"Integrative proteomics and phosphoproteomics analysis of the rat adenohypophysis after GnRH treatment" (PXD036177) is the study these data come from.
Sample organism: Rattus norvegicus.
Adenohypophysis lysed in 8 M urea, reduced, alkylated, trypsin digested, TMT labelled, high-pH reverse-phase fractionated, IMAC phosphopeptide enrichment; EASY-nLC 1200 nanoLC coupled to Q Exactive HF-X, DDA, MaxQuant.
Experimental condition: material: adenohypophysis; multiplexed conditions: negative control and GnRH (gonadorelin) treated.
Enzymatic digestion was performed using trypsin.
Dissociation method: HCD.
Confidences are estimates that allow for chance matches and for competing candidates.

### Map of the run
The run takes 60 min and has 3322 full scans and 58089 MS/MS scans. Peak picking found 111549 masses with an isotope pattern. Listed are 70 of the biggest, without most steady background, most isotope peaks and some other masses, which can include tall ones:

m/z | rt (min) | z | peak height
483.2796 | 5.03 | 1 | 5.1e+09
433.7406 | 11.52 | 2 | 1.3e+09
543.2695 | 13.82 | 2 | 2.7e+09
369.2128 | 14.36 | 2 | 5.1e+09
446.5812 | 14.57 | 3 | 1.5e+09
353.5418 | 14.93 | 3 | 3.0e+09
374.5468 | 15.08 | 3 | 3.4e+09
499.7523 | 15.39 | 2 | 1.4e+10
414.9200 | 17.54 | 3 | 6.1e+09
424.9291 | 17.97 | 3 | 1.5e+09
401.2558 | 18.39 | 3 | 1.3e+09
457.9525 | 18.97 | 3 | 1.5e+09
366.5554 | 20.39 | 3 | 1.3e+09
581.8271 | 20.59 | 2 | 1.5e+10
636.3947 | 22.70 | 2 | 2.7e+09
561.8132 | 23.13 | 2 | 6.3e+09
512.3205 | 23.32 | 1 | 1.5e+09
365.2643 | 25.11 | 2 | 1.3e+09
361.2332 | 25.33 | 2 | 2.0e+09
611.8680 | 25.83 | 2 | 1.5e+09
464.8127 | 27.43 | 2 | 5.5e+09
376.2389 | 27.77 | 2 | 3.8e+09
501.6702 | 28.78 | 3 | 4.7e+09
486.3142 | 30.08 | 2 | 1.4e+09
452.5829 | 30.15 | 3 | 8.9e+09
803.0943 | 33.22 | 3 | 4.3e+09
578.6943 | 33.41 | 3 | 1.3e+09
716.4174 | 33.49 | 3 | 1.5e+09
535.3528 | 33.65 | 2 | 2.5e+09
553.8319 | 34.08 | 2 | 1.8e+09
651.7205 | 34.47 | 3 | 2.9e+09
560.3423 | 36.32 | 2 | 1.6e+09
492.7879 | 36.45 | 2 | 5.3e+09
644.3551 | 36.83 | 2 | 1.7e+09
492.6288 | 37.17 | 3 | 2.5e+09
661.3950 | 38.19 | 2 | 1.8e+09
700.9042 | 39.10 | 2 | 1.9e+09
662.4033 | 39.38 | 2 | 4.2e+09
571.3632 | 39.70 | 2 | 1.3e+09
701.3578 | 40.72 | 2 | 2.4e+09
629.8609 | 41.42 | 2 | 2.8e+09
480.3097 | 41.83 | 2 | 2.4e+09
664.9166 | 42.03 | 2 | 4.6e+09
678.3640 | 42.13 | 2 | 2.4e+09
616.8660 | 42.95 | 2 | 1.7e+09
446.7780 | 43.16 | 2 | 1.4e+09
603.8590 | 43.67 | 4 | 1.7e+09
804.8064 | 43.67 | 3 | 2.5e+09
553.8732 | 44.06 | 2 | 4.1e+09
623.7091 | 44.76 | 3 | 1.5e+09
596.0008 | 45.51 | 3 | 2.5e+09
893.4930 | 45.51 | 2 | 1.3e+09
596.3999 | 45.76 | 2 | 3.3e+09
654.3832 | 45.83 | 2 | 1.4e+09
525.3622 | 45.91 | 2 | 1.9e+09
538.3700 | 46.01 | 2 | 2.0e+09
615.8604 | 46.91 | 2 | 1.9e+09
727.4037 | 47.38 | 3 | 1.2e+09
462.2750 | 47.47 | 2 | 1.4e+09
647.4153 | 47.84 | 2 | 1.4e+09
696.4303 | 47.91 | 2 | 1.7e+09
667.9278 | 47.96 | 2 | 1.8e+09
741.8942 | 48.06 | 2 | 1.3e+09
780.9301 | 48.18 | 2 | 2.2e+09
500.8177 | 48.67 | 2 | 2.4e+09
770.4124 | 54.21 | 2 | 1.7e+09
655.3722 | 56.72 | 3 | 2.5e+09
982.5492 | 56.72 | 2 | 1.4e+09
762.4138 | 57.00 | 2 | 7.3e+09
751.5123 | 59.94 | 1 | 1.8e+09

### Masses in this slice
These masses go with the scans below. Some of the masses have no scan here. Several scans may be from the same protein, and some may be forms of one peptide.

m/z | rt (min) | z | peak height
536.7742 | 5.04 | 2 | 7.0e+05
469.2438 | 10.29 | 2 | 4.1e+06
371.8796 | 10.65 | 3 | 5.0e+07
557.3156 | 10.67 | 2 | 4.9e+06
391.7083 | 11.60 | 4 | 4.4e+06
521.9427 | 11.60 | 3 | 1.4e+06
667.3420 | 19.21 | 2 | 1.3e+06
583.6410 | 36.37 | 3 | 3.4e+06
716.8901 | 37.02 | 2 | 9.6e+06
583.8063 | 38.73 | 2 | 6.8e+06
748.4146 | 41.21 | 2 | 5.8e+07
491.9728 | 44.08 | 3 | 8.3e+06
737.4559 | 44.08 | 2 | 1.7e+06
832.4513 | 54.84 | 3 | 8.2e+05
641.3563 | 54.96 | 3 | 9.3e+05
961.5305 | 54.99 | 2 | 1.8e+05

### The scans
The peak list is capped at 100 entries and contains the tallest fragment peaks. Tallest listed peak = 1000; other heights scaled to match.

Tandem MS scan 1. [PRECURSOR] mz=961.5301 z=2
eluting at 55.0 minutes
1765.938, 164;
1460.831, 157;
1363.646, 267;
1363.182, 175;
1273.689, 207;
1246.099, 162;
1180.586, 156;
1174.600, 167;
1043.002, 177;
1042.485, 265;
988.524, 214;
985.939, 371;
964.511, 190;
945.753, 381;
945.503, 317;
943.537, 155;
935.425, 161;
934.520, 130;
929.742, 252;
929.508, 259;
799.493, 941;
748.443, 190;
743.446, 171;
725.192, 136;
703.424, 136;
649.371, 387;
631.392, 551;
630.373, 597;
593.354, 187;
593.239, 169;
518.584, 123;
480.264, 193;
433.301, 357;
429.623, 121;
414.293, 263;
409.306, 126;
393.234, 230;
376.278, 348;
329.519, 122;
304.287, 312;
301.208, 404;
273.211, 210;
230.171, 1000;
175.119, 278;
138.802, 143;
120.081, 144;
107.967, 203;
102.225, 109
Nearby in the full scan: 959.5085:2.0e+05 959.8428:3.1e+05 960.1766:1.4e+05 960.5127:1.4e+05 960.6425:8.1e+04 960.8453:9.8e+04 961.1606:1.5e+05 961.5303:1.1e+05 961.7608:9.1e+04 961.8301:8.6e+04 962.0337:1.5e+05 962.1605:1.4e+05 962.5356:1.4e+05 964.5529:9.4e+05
Proposed peptides:
- (+229.16)-ALTDLMNWVSEGK(+229.16): high
From: Prostaglandin reductase 1 (Ptgr1, P97584)
Identified fragments:
- 376.278: y1
- 433.301: y2
- 649.371: y4
- 748.443: y5
- 934.520: y6
- 301.208: b1
- 414.293: b2
- 630.373: b4
- 743.446: b5
- 988.524: b7
- 1174.600: b8
- 1273.689: b9
- 273.211: a1
- 230.171: whole tag

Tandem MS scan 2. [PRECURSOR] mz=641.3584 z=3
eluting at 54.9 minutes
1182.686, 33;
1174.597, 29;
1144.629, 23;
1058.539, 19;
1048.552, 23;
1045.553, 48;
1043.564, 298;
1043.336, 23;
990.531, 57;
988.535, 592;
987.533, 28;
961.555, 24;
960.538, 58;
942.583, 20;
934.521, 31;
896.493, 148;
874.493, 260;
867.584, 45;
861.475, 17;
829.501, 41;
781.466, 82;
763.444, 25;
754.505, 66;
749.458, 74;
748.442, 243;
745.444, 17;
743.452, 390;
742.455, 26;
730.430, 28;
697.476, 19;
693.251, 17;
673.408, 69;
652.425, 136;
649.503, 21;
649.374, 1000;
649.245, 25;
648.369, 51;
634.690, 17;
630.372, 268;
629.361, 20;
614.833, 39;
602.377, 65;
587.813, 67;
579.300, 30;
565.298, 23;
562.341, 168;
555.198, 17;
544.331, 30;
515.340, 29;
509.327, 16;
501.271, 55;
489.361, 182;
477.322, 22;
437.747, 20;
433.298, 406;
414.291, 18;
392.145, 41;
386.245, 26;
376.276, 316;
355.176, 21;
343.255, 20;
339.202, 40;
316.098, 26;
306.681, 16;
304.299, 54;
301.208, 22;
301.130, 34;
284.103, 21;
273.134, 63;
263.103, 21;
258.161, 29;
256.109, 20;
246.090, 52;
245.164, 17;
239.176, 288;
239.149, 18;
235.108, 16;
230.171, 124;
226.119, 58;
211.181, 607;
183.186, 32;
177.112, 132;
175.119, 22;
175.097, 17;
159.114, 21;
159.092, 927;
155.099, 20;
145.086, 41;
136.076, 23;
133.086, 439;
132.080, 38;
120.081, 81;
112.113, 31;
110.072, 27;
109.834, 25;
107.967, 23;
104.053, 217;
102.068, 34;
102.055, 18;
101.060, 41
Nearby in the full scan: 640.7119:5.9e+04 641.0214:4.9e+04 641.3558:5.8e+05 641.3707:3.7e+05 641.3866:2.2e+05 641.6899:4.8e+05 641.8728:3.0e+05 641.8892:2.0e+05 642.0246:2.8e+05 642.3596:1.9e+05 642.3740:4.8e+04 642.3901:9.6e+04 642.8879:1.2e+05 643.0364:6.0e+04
Same neutral mass as scan 1, at another charge and at about the same time. The peaks in common include that scan's b4, b5, b7, y1, y2, y4, y5 and y6.
Proposed peptides:
- (+229.16)-ALTDLMNWVSEGK(+229.16): fairly high
From: Prostaglandin reductase 1 (Ptgr1, P97584)
Identified fragments:
- 376.276: y1
- 433.298: y2
- 562.341: y3
- 649.374: y4
- 748.442: y5
- 934.521: y6
- 301.208: b1
- 414.291: b2
- 515.340: b3
- 630.372: b4
- 743.452: b5
- 874.493: b6
- 988.535: b7
- 544.331: y3-H2O
- 730.430: y5-H2O
- 602.377: a4
- 960.538: a7
- 246.090: int. MN
- 273.134: int. NW-CO
- 301.130: int. NW
- 102.055: imm. E
- 104.053: imm. M
- 159.092: imm. W
- 230.171: whole tag

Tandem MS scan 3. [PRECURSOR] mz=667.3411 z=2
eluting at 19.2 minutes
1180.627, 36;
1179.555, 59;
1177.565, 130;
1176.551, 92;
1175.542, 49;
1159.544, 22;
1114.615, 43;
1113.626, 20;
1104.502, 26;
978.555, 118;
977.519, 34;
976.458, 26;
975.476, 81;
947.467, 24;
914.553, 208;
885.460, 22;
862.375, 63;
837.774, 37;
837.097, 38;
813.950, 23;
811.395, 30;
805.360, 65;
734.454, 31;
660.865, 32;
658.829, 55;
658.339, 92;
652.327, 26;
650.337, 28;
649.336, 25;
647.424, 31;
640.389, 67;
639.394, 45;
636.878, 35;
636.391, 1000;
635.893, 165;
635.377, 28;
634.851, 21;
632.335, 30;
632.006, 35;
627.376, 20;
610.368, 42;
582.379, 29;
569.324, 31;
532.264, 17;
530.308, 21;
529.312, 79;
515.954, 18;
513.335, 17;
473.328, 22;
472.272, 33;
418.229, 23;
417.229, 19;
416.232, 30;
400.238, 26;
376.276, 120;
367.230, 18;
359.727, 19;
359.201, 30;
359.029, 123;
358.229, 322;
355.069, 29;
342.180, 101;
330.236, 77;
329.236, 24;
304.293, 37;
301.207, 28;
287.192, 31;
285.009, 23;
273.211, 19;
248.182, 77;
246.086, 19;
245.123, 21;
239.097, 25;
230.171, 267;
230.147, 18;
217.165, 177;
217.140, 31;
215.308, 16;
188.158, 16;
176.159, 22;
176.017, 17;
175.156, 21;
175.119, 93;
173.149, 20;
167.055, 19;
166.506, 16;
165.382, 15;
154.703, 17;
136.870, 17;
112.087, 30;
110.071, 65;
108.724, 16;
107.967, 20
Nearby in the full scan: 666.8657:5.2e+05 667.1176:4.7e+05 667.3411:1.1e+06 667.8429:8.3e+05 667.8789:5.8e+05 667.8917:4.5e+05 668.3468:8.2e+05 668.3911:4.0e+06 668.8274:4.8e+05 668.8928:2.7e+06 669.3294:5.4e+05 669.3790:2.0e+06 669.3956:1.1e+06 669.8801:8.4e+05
Proposed peptides:
- (+229.16)-GMNSGEGLPSR: medium
From: Taspase 1 (Tasp1, A0ABZ3NNH2), if the peptide is right
Identified fragments:
- 175.119: y1
- 359.201: y3
- 529.312: y5
- 658.339: y6
- 287.192: b1
- 418.229: b2
- 532.264: b3
- 805.360: b6
- 862.375: b7
- 975.476: b8
- 1159.544: b10
- 245.123: y2-NH3
- 342.180: y3-NH3
- 658.829: precursor-NH3++
- 112.087: imm. R-NH3
- 230.171: whole tag

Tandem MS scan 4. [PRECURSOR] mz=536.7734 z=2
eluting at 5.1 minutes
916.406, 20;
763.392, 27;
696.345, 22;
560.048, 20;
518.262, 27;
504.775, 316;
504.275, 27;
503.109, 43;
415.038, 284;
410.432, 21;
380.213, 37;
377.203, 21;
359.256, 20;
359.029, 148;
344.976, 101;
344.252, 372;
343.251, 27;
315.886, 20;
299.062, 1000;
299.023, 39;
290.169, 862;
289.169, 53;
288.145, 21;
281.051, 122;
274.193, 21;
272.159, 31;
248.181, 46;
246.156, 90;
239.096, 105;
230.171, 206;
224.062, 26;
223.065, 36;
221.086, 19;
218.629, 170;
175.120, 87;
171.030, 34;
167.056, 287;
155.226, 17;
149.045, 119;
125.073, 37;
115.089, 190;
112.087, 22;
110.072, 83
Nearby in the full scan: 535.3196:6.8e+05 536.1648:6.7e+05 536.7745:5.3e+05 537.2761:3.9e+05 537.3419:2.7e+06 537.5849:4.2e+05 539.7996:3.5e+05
Proposed peptides: unassigned

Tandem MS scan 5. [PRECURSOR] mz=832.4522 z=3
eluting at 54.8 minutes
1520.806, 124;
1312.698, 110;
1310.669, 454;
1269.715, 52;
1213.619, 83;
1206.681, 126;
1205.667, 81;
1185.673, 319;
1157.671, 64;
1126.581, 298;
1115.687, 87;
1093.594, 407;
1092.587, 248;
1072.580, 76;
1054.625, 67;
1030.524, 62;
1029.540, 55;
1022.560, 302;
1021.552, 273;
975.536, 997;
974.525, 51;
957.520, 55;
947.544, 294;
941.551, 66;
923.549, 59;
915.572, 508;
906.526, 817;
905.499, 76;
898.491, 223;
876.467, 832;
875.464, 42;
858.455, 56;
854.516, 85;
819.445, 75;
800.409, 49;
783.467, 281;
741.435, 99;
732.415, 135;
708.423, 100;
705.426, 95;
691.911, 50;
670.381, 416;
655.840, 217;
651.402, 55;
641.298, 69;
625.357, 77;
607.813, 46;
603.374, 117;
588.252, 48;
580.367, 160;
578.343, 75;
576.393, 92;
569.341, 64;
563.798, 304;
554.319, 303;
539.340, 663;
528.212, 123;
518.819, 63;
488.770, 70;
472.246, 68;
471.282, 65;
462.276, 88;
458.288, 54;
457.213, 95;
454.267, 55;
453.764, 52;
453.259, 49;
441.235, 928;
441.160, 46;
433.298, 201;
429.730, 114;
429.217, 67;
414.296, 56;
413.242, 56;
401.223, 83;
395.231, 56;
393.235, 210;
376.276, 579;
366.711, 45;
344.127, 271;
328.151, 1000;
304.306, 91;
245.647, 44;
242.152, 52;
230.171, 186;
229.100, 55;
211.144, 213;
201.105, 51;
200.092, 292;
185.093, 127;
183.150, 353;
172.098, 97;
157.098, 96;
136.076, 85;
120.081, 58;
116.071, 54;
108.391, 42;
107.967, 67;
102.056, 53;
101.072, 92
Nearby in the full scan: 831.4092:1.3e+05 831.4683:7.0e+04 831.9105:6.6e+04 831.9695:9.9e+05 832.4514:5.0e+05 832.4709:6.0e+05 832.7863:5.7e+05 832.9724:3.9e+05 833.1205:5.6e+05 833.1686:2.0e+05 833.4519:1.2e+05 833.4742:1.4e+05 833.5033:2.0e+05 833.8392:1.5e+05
Proposed peptides:
- (+229.16)-YPLESGVPLPSPMDLMYK(+229.16): high
From: 1-phosphatidylinositol 4,5-bisphosphate phosphodiesterase beta-1 (Plcb1, P10687)
Identified fragments:
- 376.276: y1
- 539.340: y2
- 670.381: y3
- 783.467: y4
- 898.491: y5
- 1029.540: y6
- 1126.581: y7
- 563.798: y7++
- 1213.619: y8
- 1310.669: y9
- 655.840: y9++
- 1520.806: y11
- 393.235: b1
- 603.374: b3
- 732.415: b4
- 819.445: b5
- 876.467: b6
- 975.536: b7
- 1072.580: b8
- 1185.673: b9
- 441.235: y5-NH3++
- 858.455: b6-H2O
- 957.520: b7-H2O
- 947.544: a7
- 1157.671: a9
- 157.098: int. GV
- 183.150: int. PL-CO
- 185.093: int. PS
- 201.105: int. PM-CO
- 211.144: int. PL
- 229.100: int. PM
- 344.127: int. PMD
- 395.231: int. PLPS
- 457.213: int. PMDL
- 528.212: int. PSPMD
- 588.252: int. PMDLM
- 641.298: int. PSPMDL
- 102.056: imm. E
- 136.076: imm. Y
- 230.171: whole tag

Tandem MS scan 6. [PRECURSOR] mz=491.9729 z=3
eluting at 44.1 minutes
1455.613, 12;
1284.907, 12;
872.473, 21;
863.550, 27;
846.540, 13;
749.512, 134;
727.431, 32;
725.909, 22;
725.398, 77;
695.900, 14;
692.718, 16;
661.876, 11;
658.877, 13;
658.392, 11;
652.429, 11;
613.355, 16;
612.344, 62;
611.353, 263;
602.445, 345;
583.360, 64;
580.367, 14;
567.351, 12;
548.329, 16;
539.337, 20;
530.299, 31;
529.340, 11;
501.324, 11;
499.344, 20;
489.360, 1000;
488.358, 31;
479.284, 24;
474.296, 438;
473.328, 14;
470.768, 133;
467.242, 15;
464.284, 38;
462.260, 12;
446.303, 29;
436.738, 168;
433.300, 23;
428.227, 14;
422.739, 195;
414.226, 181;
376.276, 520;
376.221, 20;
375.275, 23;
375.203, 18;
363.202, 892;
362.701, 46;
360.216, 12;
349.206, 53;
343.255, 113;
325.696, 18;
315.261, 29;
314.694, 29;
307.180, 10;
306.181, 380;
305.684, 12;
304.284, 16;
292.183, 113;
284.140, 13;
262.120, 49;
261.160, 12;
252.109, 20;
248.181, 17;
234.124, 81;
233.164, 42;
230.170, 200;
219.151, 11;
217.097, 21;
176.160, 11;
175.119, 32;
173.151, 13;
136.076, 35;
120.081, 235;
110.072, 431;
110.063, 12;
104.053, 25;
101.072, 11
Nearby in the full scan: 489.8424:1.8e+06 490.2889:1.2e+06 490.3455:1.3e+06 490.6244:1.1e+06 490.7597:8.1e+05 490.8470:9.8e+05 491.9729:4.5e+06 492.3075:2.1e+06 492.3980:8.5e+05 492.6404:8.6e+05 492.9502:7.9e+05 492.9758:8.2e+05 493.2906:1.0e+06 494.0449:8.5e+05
Proposed peptides:
- (+229.16)-LMHNFILK(+229.16): high
From: Dynein light chain roadblock-type 1 (Dynlrb1, P62628)
Identified fragments:
- 376.276: y1
- 489.360: y2
- 602.445: y3
- 749.512: y4
- 863.550: y5
- 343.255: b1
- 474.296: b2
- 611.353: b3
- 306.181: b3++
- 725.398: b4
- 363.202: b4++
- 872.473: b5
- 436.738: b5++
- 428.227: b5-NH3++
- 315.261: a1
- 446.303: a2
- 583.360: a3
- 233.164: int. FI-CO
- 234.124: int. NF-CO
- 252.109: int. HN
- 261.160: int. FI
- 262.120: int. NF
- 375.203: int. NFI
- 104.053: imm. M
- 110.072: imm. H
- 120.081: imm. F
- 230.170: whole tag

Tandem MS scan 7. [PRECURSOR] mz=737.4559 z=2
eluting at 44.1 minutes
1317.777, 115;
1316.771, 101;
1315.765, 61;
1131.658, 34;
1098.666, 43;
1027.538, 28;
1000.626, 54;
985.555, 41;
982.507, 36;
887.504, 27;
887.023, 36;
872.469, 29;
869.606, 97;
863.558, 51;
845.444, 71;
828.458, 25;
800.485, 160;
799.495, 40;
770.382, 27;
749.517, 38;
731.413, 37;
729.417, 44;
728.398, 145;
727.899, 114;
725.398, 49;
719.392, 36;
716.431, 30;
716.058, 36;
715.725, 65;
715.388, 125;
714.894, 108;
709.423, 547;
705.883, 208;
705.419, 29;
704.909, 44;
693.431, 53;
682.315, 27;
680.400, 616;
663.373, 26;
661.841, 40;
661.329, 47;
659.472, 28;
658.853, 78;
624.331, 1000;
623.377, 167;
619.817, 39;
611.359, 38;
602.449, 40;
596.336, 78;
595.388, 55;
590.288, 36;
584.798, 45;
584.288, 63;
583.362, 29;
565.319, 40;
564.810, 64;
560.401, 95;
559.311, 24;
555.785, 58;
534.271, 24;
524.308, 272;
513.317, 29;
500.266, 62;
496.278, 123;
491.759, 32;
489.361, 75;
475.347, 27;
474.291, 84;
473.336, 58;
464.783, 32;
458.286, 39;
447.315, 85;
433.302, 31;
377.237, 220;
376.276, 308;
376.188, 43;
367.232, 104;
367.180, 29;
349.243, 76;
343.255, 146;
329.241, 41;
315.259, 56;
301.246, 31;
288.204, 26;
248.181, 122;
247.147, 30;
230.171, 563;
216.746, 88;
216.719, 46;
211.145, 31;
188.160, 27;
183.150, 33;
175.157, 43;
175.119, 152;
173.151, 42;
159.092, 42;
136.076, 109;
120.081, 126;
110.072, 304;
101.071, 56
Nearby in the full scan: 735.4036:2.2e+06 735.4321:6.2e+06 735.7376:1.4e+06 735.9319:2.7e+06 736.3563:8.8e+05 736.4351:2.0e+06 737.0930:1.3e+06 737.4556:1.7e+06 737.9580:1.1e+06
The same neutral mass as scan 6, in a different charge state and at about the same time. Recurring here: that scan's b3, b4, b5, y1, y2, y3, y4 and y5.
Proposed peptides:
- (+229.16)-LMHNFILK(+229.16): fairly high
From: Dynein light chain roadblock-type 1 (Dynlrb1, P62628)
Identified fragments:
- 376.276: y1
- 489.361: y2
- 602.449: y3
- 749.517: y4
- 863.558: y5
- 1000.626: y6
- 1131.658: y7
- 343.255: b1
- 474.291: b2
- 611.359: b3
- 725.398: b4
- 872.469: b5
- 985.555: b6
- 315.259: a1
- 583.362: a3
- 110.072: imm. H
- 120.081: imm. F
- 230.171: whole tag

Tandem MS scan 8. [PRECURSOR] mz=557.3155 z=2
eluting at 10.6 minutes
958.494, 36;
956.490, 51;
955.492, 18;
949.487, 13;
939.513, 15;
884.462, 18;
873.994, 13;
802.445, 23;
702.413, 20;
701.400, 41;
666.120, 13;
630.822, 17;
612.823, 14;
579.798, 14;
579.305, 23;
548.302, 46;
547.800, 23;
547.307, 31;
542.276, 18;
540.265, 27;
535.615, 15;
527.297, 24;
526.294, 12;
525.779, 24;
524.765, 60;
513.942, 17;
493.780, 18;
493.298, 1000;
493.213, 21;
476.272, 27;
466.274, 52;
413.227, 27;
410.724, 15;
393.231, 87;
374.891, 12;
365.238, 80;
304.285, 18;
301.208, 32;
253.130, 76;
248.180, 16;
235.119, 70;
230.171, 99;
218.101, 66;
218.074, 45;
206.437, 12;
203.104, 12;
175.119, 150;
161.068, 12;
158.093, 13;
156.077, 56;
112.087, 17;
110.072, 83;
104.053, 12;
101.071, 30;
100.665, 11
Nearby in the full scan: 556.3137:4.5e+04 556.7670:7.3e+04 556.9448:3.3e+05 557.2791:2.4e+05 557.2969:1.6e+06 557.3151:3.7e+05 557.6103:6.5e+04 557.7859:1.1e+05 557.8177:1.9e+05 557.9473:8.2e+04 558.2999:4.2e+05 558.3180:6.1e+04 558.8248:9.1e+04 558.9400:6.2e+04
Proposed peptides:
- (+229.16)-ATLGETHR: fairly high
From: Glucosylceramidase (Gba1, B2RYC9)
Identified fragments:
- 175.119: y1
- 413.227: y3
- 542.276: y4
- 301.208: b1
- 701.400: b5
- 802.445: b6
- 939.513: b7
- 158.093: y1-NH3
- 548.302: precursor-H2O++
- 110.072: imm. H
- 112.087: imm. R-NH3
- 230.171: whole tag

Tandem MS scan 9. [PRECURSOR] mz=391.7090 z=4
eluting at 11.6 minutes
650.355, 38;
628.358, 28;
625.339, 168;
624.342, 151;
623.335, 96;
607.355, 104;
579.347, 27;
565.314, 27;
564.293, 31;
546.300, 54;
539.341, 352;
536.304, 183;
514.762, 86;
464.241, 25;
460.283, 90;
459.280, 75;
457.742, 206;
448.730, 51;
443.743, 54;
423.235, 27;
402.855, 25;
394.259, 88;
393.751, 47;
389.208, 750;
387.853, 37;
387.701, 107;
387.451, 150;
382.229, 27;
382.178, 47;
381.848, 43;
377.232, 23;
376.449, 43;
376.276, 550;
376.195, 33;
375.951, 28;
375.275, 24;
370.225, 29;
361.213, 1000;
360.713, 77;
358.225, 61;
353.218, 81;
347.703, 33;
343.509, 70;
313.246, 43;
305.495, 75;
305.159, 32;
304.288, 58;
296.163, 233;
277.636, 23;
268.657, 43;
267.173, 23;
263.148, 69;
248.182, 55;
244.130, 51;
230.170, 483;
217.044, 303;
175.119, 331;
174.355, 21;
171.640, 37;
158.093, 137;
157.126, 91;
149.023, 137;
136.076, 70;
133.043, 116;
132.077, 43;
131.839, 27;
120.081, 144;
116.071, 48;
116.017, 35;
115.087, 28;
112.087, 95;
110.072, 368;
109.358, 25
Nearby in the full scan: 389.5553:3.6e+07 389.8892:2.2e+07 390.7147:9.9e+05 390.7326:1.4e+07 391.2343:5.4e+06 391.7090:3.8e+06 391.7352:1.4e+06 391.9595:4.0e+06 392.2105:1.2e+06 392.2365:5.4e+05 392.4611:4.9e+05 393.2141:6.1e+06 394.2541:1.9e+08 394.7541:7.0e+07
Proposed peptides:
- (+229.16)-FREDHNC(+57.02)K(+229.16): high
From: N-acetylgalactosaminyltransferase 7 (Galnt7, Q9R0C5)
Identified fragments:
- 376.276: y1
- 536.304: y2
- 268.657: y2++
- 650.355: y3
- 377.232: b1
- 267.173: b2++
- 389.208: b4++
- 457.742: b5++
- 305.495: b5+++
- 514.762: b6++
- 343.509: b6+++
- 448.730: b5-H2O++
- 387.451: precursor-NH3++++
- 110.072: imm. H
- 112.087: imm. R-NH3
- 120.081: imm. F
- 133.043: imm. C(cam)
- 230.170: whole tag
- 387.701: precursor-NH3++++ iso1

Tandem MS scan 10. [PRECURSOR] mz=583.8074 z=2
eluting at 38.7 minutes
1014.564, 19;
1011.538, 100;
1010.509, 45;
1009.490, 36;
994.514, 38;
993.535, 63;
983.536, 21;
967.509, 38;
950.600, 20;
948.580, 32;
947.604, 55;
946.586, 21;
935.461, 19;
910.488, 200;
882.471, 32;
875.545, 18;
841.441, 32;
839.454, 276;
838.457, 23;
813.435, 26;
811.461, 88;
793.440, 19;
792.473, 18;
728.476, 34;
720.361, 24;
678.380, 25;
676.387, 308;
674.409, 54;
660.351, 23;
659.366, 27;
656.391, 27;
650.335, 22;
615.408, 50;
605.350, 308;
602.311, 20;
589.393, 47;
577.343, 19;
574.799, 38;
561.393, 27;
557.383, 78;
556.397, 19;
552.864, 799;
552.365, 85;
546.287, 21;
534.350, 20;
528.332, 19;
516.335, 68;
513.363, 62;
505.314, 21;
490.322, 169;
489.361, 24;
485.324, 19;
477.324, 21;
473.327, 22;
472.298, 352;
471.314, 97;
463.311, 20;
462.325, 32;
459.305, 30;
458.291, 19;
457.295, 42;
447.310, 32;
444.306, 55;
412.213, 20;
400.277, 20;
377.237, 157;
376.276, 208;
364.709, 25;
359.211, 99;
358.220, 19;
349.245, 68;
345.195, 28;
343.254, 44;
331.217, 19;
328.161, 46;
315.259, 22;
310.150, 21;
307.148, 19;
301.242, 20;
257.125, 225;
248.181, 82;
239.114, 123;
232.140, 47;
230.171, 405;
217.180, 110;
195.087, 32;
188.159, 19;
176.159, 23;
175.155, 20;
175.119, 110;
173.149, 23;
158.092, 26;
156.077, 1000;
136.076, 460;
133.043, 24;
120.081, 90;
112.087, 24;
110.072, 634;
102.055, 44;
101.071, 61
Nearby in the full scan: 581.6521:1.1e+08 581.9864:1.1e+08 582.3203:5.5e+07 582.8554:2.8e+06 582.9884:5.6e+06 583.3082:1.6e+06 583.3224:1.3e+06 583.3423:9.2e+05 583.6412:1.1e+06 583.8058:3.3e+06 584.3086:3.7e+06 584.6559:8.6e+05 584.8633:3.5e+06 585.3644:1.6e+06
Proposed peptides:
- (+229.16)-FLDAYATH: high
From: Glucosylceramidase (Gba1, B2RYC9)
Identified fragments:
- 156.077: y1
- 257.125: y2
- 328.161: y3
- 377.237: b1
- 490.322: b2
- 605.350: b3
- 676.387: b4
- 839.454: b5
- 910.488: b6
- 1011.538: b7
- 239.114: y2-H2O
- 310.150: y3-H2O
- 993.535: b7-H2O
- 349.245: a1
- 462.325: a2
- 811.461: a5
- 983.536: a7
- 574.799: precursor-H2O++
- 110.072: imm. H
- 120.081: imm. F
- 136.076: imm. Y
- 230.171: whole tag

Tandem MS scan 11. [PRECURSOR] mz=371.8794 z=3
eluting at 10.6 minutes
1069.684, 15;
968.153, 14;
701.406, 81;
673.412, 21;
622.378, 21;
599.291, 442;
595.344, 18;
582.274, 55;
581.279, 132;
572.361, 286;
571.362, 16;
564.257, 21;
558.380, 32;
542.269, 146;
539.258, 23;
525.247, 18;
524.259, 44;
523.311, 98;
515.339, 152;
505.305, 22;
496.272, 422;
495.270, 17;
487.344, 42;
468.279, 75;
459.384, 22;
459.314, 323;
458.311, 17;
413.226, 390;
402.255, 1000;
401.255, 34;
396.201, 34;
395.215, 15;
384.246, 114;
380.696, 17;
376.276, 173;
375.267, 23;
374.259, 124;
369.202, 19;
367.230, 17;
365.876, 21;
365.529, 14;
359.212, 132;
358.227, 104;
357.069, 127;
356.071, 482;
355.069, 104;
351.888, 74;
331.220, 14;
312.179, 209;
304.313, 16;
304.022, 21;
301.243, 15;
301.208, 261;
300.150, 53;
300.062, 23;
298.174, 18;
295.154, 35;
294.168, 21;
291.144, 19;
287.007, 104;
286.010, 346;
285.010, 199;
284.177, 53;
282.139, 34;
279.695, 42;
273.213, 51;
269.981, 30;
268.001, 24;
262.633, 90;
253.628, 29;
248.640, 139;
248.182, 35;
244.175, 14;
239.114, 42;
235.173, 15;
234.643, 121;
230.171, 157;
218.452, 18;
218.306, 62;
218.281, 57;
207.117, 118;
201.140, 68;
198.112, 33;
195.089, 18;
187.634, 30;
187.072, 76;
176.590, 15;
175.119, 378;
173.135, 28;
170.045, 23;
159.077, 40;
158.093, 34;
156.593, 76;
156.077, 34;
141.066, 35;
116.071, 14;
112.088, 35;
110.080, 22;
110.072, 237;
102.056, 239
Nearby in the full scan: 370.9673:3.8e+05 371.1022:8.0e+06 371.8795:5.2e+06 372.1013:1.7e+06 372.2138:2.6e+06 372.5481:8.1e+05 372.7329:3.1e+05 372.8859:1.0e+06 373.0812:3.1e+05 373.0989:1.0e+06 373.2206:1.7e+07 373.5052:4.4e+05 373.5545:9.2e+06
The same neutral mass as scan 8, in a different charge state and at about the same time. Shared peaks include that scan's b1, b5, y1, y3 and y4.
Proposed peptides:
- (+229.16)-ATLGETHR: high
From: Glucosylceramidase (Gba1, B2RYC9)
Identified fragments:
- 175.119: y1
- 312.179: y2
- 156.593: y2++
- 413.226: y3
- 207.117: y3++
- 542.269: y4
- 599.291: y5
- 300.150: y5++
- 301.208: b1
- 402.255: b2
- 515.339: b3
- 572.361: b4
- 701.406: b5
- 158.093: y1-NH3
- 294.168: y2-H2O
- 295.154: y2-NH3
- 395.215: y3-H2O
- 396.201: y3-NH3
- 198.112: y3-H2O++
- 524.259: y4-H2O
- 525.247: y4-NH3
- 262.633: y4-H2O++
- 581.279: y5-H2O
- 291.144: y5-H2O++
- 384.246: b2-H2O
- 273.213: a1
- 374.259: a2
- 487.344: a3
- 673.412: a5
- 365.876: precursor-H2O+++
- 159.077: int. GE-CO
- 187.072: int. GE
- 239.114: int. TH
- 102.056: imm. E
- 110.072: imm. H
- 112.088: imm. R-NH3
- 230.171: whole tag

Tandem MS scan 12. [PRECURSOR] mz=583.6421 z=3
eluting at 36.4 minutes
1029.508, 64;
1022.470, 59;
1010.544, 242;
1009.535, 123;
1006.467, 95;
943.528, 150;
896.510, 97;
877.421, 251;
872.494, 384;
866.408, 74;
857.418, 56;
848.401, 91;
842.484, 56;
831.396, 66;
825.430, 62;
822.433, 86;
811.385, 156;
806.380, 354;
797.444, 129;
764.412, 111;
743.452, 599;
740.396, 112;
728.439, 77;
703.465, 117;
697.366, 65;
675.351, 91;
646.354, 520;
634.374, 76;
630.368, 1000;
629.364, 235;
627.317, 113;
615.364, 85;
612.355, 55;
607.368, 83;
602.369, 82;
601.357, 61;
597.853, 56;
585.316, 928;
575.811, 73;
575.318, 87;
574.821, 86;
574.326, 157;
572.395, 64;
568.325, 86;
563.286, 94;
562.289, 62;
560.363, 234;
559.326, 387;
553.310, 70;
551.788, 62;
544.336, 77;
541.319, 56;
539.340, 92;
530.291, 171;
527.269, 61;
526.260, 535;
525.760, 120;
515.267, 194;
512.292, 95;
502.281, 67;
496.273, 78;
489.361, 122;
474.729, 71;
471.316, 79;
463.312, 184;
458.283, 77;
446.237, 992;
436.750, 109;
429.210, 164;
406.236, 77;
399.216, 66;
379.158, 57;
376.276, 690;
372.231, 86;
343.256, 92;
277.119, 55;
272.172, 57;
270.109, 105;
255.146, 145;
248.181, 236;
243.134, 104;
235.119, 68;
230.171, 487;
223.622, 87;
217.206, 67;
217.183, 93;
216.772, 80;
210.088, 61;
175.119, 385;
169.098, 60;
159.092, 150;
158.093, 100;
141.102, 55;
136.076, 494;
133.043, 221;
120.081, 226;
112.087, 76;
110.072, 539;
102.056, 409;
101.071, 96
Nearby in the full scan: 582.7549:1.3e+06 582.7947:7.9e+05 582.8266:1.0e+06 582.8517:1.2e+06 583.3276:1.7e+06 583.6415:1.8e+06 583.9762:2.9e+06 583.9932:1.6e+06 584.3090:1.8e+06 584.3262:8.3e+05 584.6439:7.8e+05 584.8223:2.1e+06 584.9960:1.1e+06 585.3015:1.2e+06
Proposed peptides:
- (+229.16)-VETALEAC(+57.02)SLPSSR: high
From: 1-phosphatidylinositol 4,5-bisphosphate phosphodiesterase beta-1 (Plcb1, P10687)
Identified fragments:
- 175.119: y1
- 446.237: y4
- 223.622: y4++
- 646.354: y6
- 806.380: y7
- 877.421: y8
- 1006.467: y9
- 458.283: b2
- 559.326: b3
- 630.368: b4
- 743.452: b5
- 872.494: b6
- 943.528: b7
- 158.093: y1-NH3
- 429.210: y4-NH3
- 541.319: b3-H2O
- 612.355: b4-H2O
- 602.369: a4
- 102.056: imm. E
- 112.087: imm. R-NH3
- 133.043: imm. C(cam)
- 230.171: whole tag
Probable co-eluting peptide: (+229.16)-LQYYVPR/2 at m/z 584.34, with y2 272.172, b2 471.316, b3 634.374, y5 697.366, b4 797.444, y6 825.430, b5 896.510

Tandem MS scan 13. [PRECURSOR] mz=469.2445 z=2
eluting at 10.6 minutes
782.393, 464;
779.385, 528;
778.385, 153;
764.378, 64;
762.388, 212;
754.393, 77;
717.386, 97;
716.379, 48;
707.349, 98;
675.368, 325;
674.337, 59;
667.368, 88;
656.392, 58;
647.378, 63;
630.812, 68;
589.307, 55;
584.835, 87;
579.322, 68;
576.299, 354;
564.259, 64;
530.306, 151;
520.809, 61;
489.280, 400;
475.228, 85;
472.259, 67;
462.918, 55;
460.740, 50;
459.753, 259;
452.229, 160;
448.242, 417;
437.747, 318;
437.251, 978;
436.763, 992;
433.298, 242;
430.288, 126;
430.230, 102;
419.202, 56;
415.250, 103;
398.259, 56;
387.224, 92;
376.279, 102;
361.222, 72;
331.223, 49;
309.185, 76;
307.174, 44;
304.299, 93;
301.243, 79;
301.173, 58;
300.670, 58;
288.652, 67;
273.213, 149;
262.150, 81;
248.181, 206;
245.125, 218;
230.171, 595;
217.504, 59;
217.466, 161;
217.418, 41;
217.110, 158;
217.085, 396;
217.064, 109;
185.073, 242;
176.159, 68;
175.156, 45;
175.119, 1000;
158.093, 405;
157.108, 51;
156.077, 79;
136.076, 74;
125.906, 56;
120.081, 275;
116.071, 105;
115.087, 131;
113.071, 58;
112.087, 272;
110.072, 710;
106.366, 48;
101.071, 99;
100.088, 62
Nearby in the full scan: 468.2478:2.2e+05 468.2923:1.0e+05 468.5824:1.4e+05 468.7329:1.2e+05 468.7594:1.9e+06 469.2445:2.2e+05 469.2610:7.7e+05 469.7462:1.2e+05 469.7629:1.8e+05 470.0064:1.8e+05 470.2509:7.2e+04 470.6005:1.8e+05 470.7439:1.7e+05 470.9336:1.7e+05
Proposed peptides: no reliable match

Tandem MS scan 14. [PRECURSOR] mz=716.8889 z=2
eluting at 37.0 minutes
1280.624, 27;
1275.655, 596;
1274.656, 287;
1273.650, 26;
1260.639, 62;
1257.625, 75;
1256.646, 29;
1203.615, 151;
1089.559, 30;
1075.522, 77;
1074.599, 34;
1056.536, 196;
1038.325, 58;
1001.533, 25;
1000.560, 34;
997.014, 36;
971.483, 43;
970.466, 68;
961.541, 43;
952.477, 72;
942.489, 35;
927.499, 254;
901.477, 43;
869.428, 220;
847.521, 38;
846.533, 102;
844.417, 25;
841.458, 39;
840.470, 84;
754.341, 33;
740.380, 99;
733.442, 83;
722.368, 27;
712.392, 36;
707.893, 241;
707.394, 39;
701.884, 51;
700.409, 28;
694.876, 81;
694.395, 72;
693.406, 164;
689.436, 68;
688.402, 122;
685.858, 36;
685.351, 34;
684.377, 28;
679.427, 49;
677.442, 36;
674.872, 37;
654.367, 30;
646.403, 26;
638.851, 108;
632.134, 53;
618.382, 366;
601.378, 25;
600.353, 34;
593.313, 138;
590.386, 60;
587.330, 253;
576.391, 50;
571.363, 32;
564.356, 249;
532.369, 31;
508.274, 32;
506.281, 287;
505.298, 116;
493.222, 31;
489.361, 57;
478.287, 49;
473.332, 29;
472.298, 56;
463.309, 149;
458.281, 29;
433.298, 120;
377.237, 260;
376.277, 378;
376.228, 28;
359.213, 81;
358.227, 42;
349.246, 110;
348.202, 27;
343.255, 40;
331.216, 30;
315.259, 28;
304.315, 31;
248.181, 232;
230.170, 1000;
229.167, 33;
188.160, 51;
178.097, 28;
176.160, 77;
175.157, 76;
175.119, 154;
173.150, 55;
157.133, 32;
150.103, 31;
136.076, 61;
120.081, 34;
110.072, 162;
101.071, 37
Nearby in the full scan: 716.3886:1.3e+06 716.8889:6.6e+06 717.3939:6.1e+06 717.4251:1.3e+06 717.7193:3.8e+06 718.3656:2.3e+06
Proposed peptides:
- (+229.16)-FESFETSK(+229.16): high
From: 1-phosphatidylinositol 4,5-bisphosphate phosphodiesterase beta-1 (Plcb1, P10687)
Identified fragments:
- 376.277: y1
- 463.309: y2
- 564.356: y3
- 693.406: y4
- 840.470: y5
- 927.499: y6
- 1056.536: y7
- 377.237: b1
- 506.281: b2
- 593.313: b3
- 740.380: b4
- 869.428: b5
- 970.466: b6
- 722.368: b4-H2O
- 952.477: b6-H2O
- 349.246: a1
- 478.287: a2
- 712.392: a4
- 707.893: precursor-H2O++
- 120.081: imm. F
- 230.170: whole tag

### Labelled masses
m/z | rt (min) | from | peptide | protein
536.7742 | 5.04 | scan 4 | no label | -
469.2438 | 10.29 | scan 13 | no label | -
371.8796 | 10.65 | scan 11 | (+229.16)-ATLGETHR | Gba1
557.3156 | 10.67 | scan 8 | (+229.16)-ATLGETHR | Gba1
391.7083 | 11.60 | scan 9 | (+229.16)-FREDHNC(+57.02)K(+229.16) | Galnt7
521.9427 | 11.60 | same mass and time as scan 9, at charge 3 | (+229.16)-FREDHNC(+57.02)K(+229.16) | Galnt7
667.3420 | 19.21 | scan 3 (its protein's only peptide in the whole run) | (+229.16)-GMNSGEGLPSR (uncertain) | Tasp1, if the peptide is right (rests on one peptide)
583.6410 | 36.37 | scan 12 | (+229.16)-VETALEAC(+57.02)SLPSSR | Plcb1
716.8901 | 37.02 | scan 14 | (+229.16)-FESFETSK(+229.16) | Plcb1
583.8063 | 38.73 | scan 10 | (+229.16)-FLDAYATH | Gba1
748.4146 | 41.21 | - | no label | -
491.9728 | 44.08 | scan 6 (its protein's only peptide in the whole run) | (+229.16)-LMHNFILK(+229.16) | Dynlrb1 (rests on one peptide)
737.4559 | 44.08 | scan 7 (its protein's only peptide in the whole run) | (+229.16)-LMHNFILK(+229.16) | Dynlrb1 (rests on one peptide)
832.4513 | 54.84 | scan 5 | (+229.16)-YPLESGVPLPSPMDLMYK(+229.16) | Plcb1
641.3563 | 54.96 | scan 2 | (+229.16)-ALTDLMNWVSEGK(+229.16) | Ptgr1
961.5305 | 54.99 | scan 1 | (+229.16)-ALTDLMNWVSEGK(+229.16) | Ptgr1

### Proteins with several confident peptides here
- Scans 5, 12 and 14: 3 peptides of 1-phosphatidylinositol 4,5-bisphosphate phosphodiesterase beta-1 (Plcb1, P10687). These scans cover residues 185-198, 444-461 and 552-559 of its 1216 residues.
- Scans 8, 10 and 11: 2 peptides of Glucosylceramidase (Gba1, B2RYC9). These scans cover residues 235-242 and 340-347 of its 515 residues.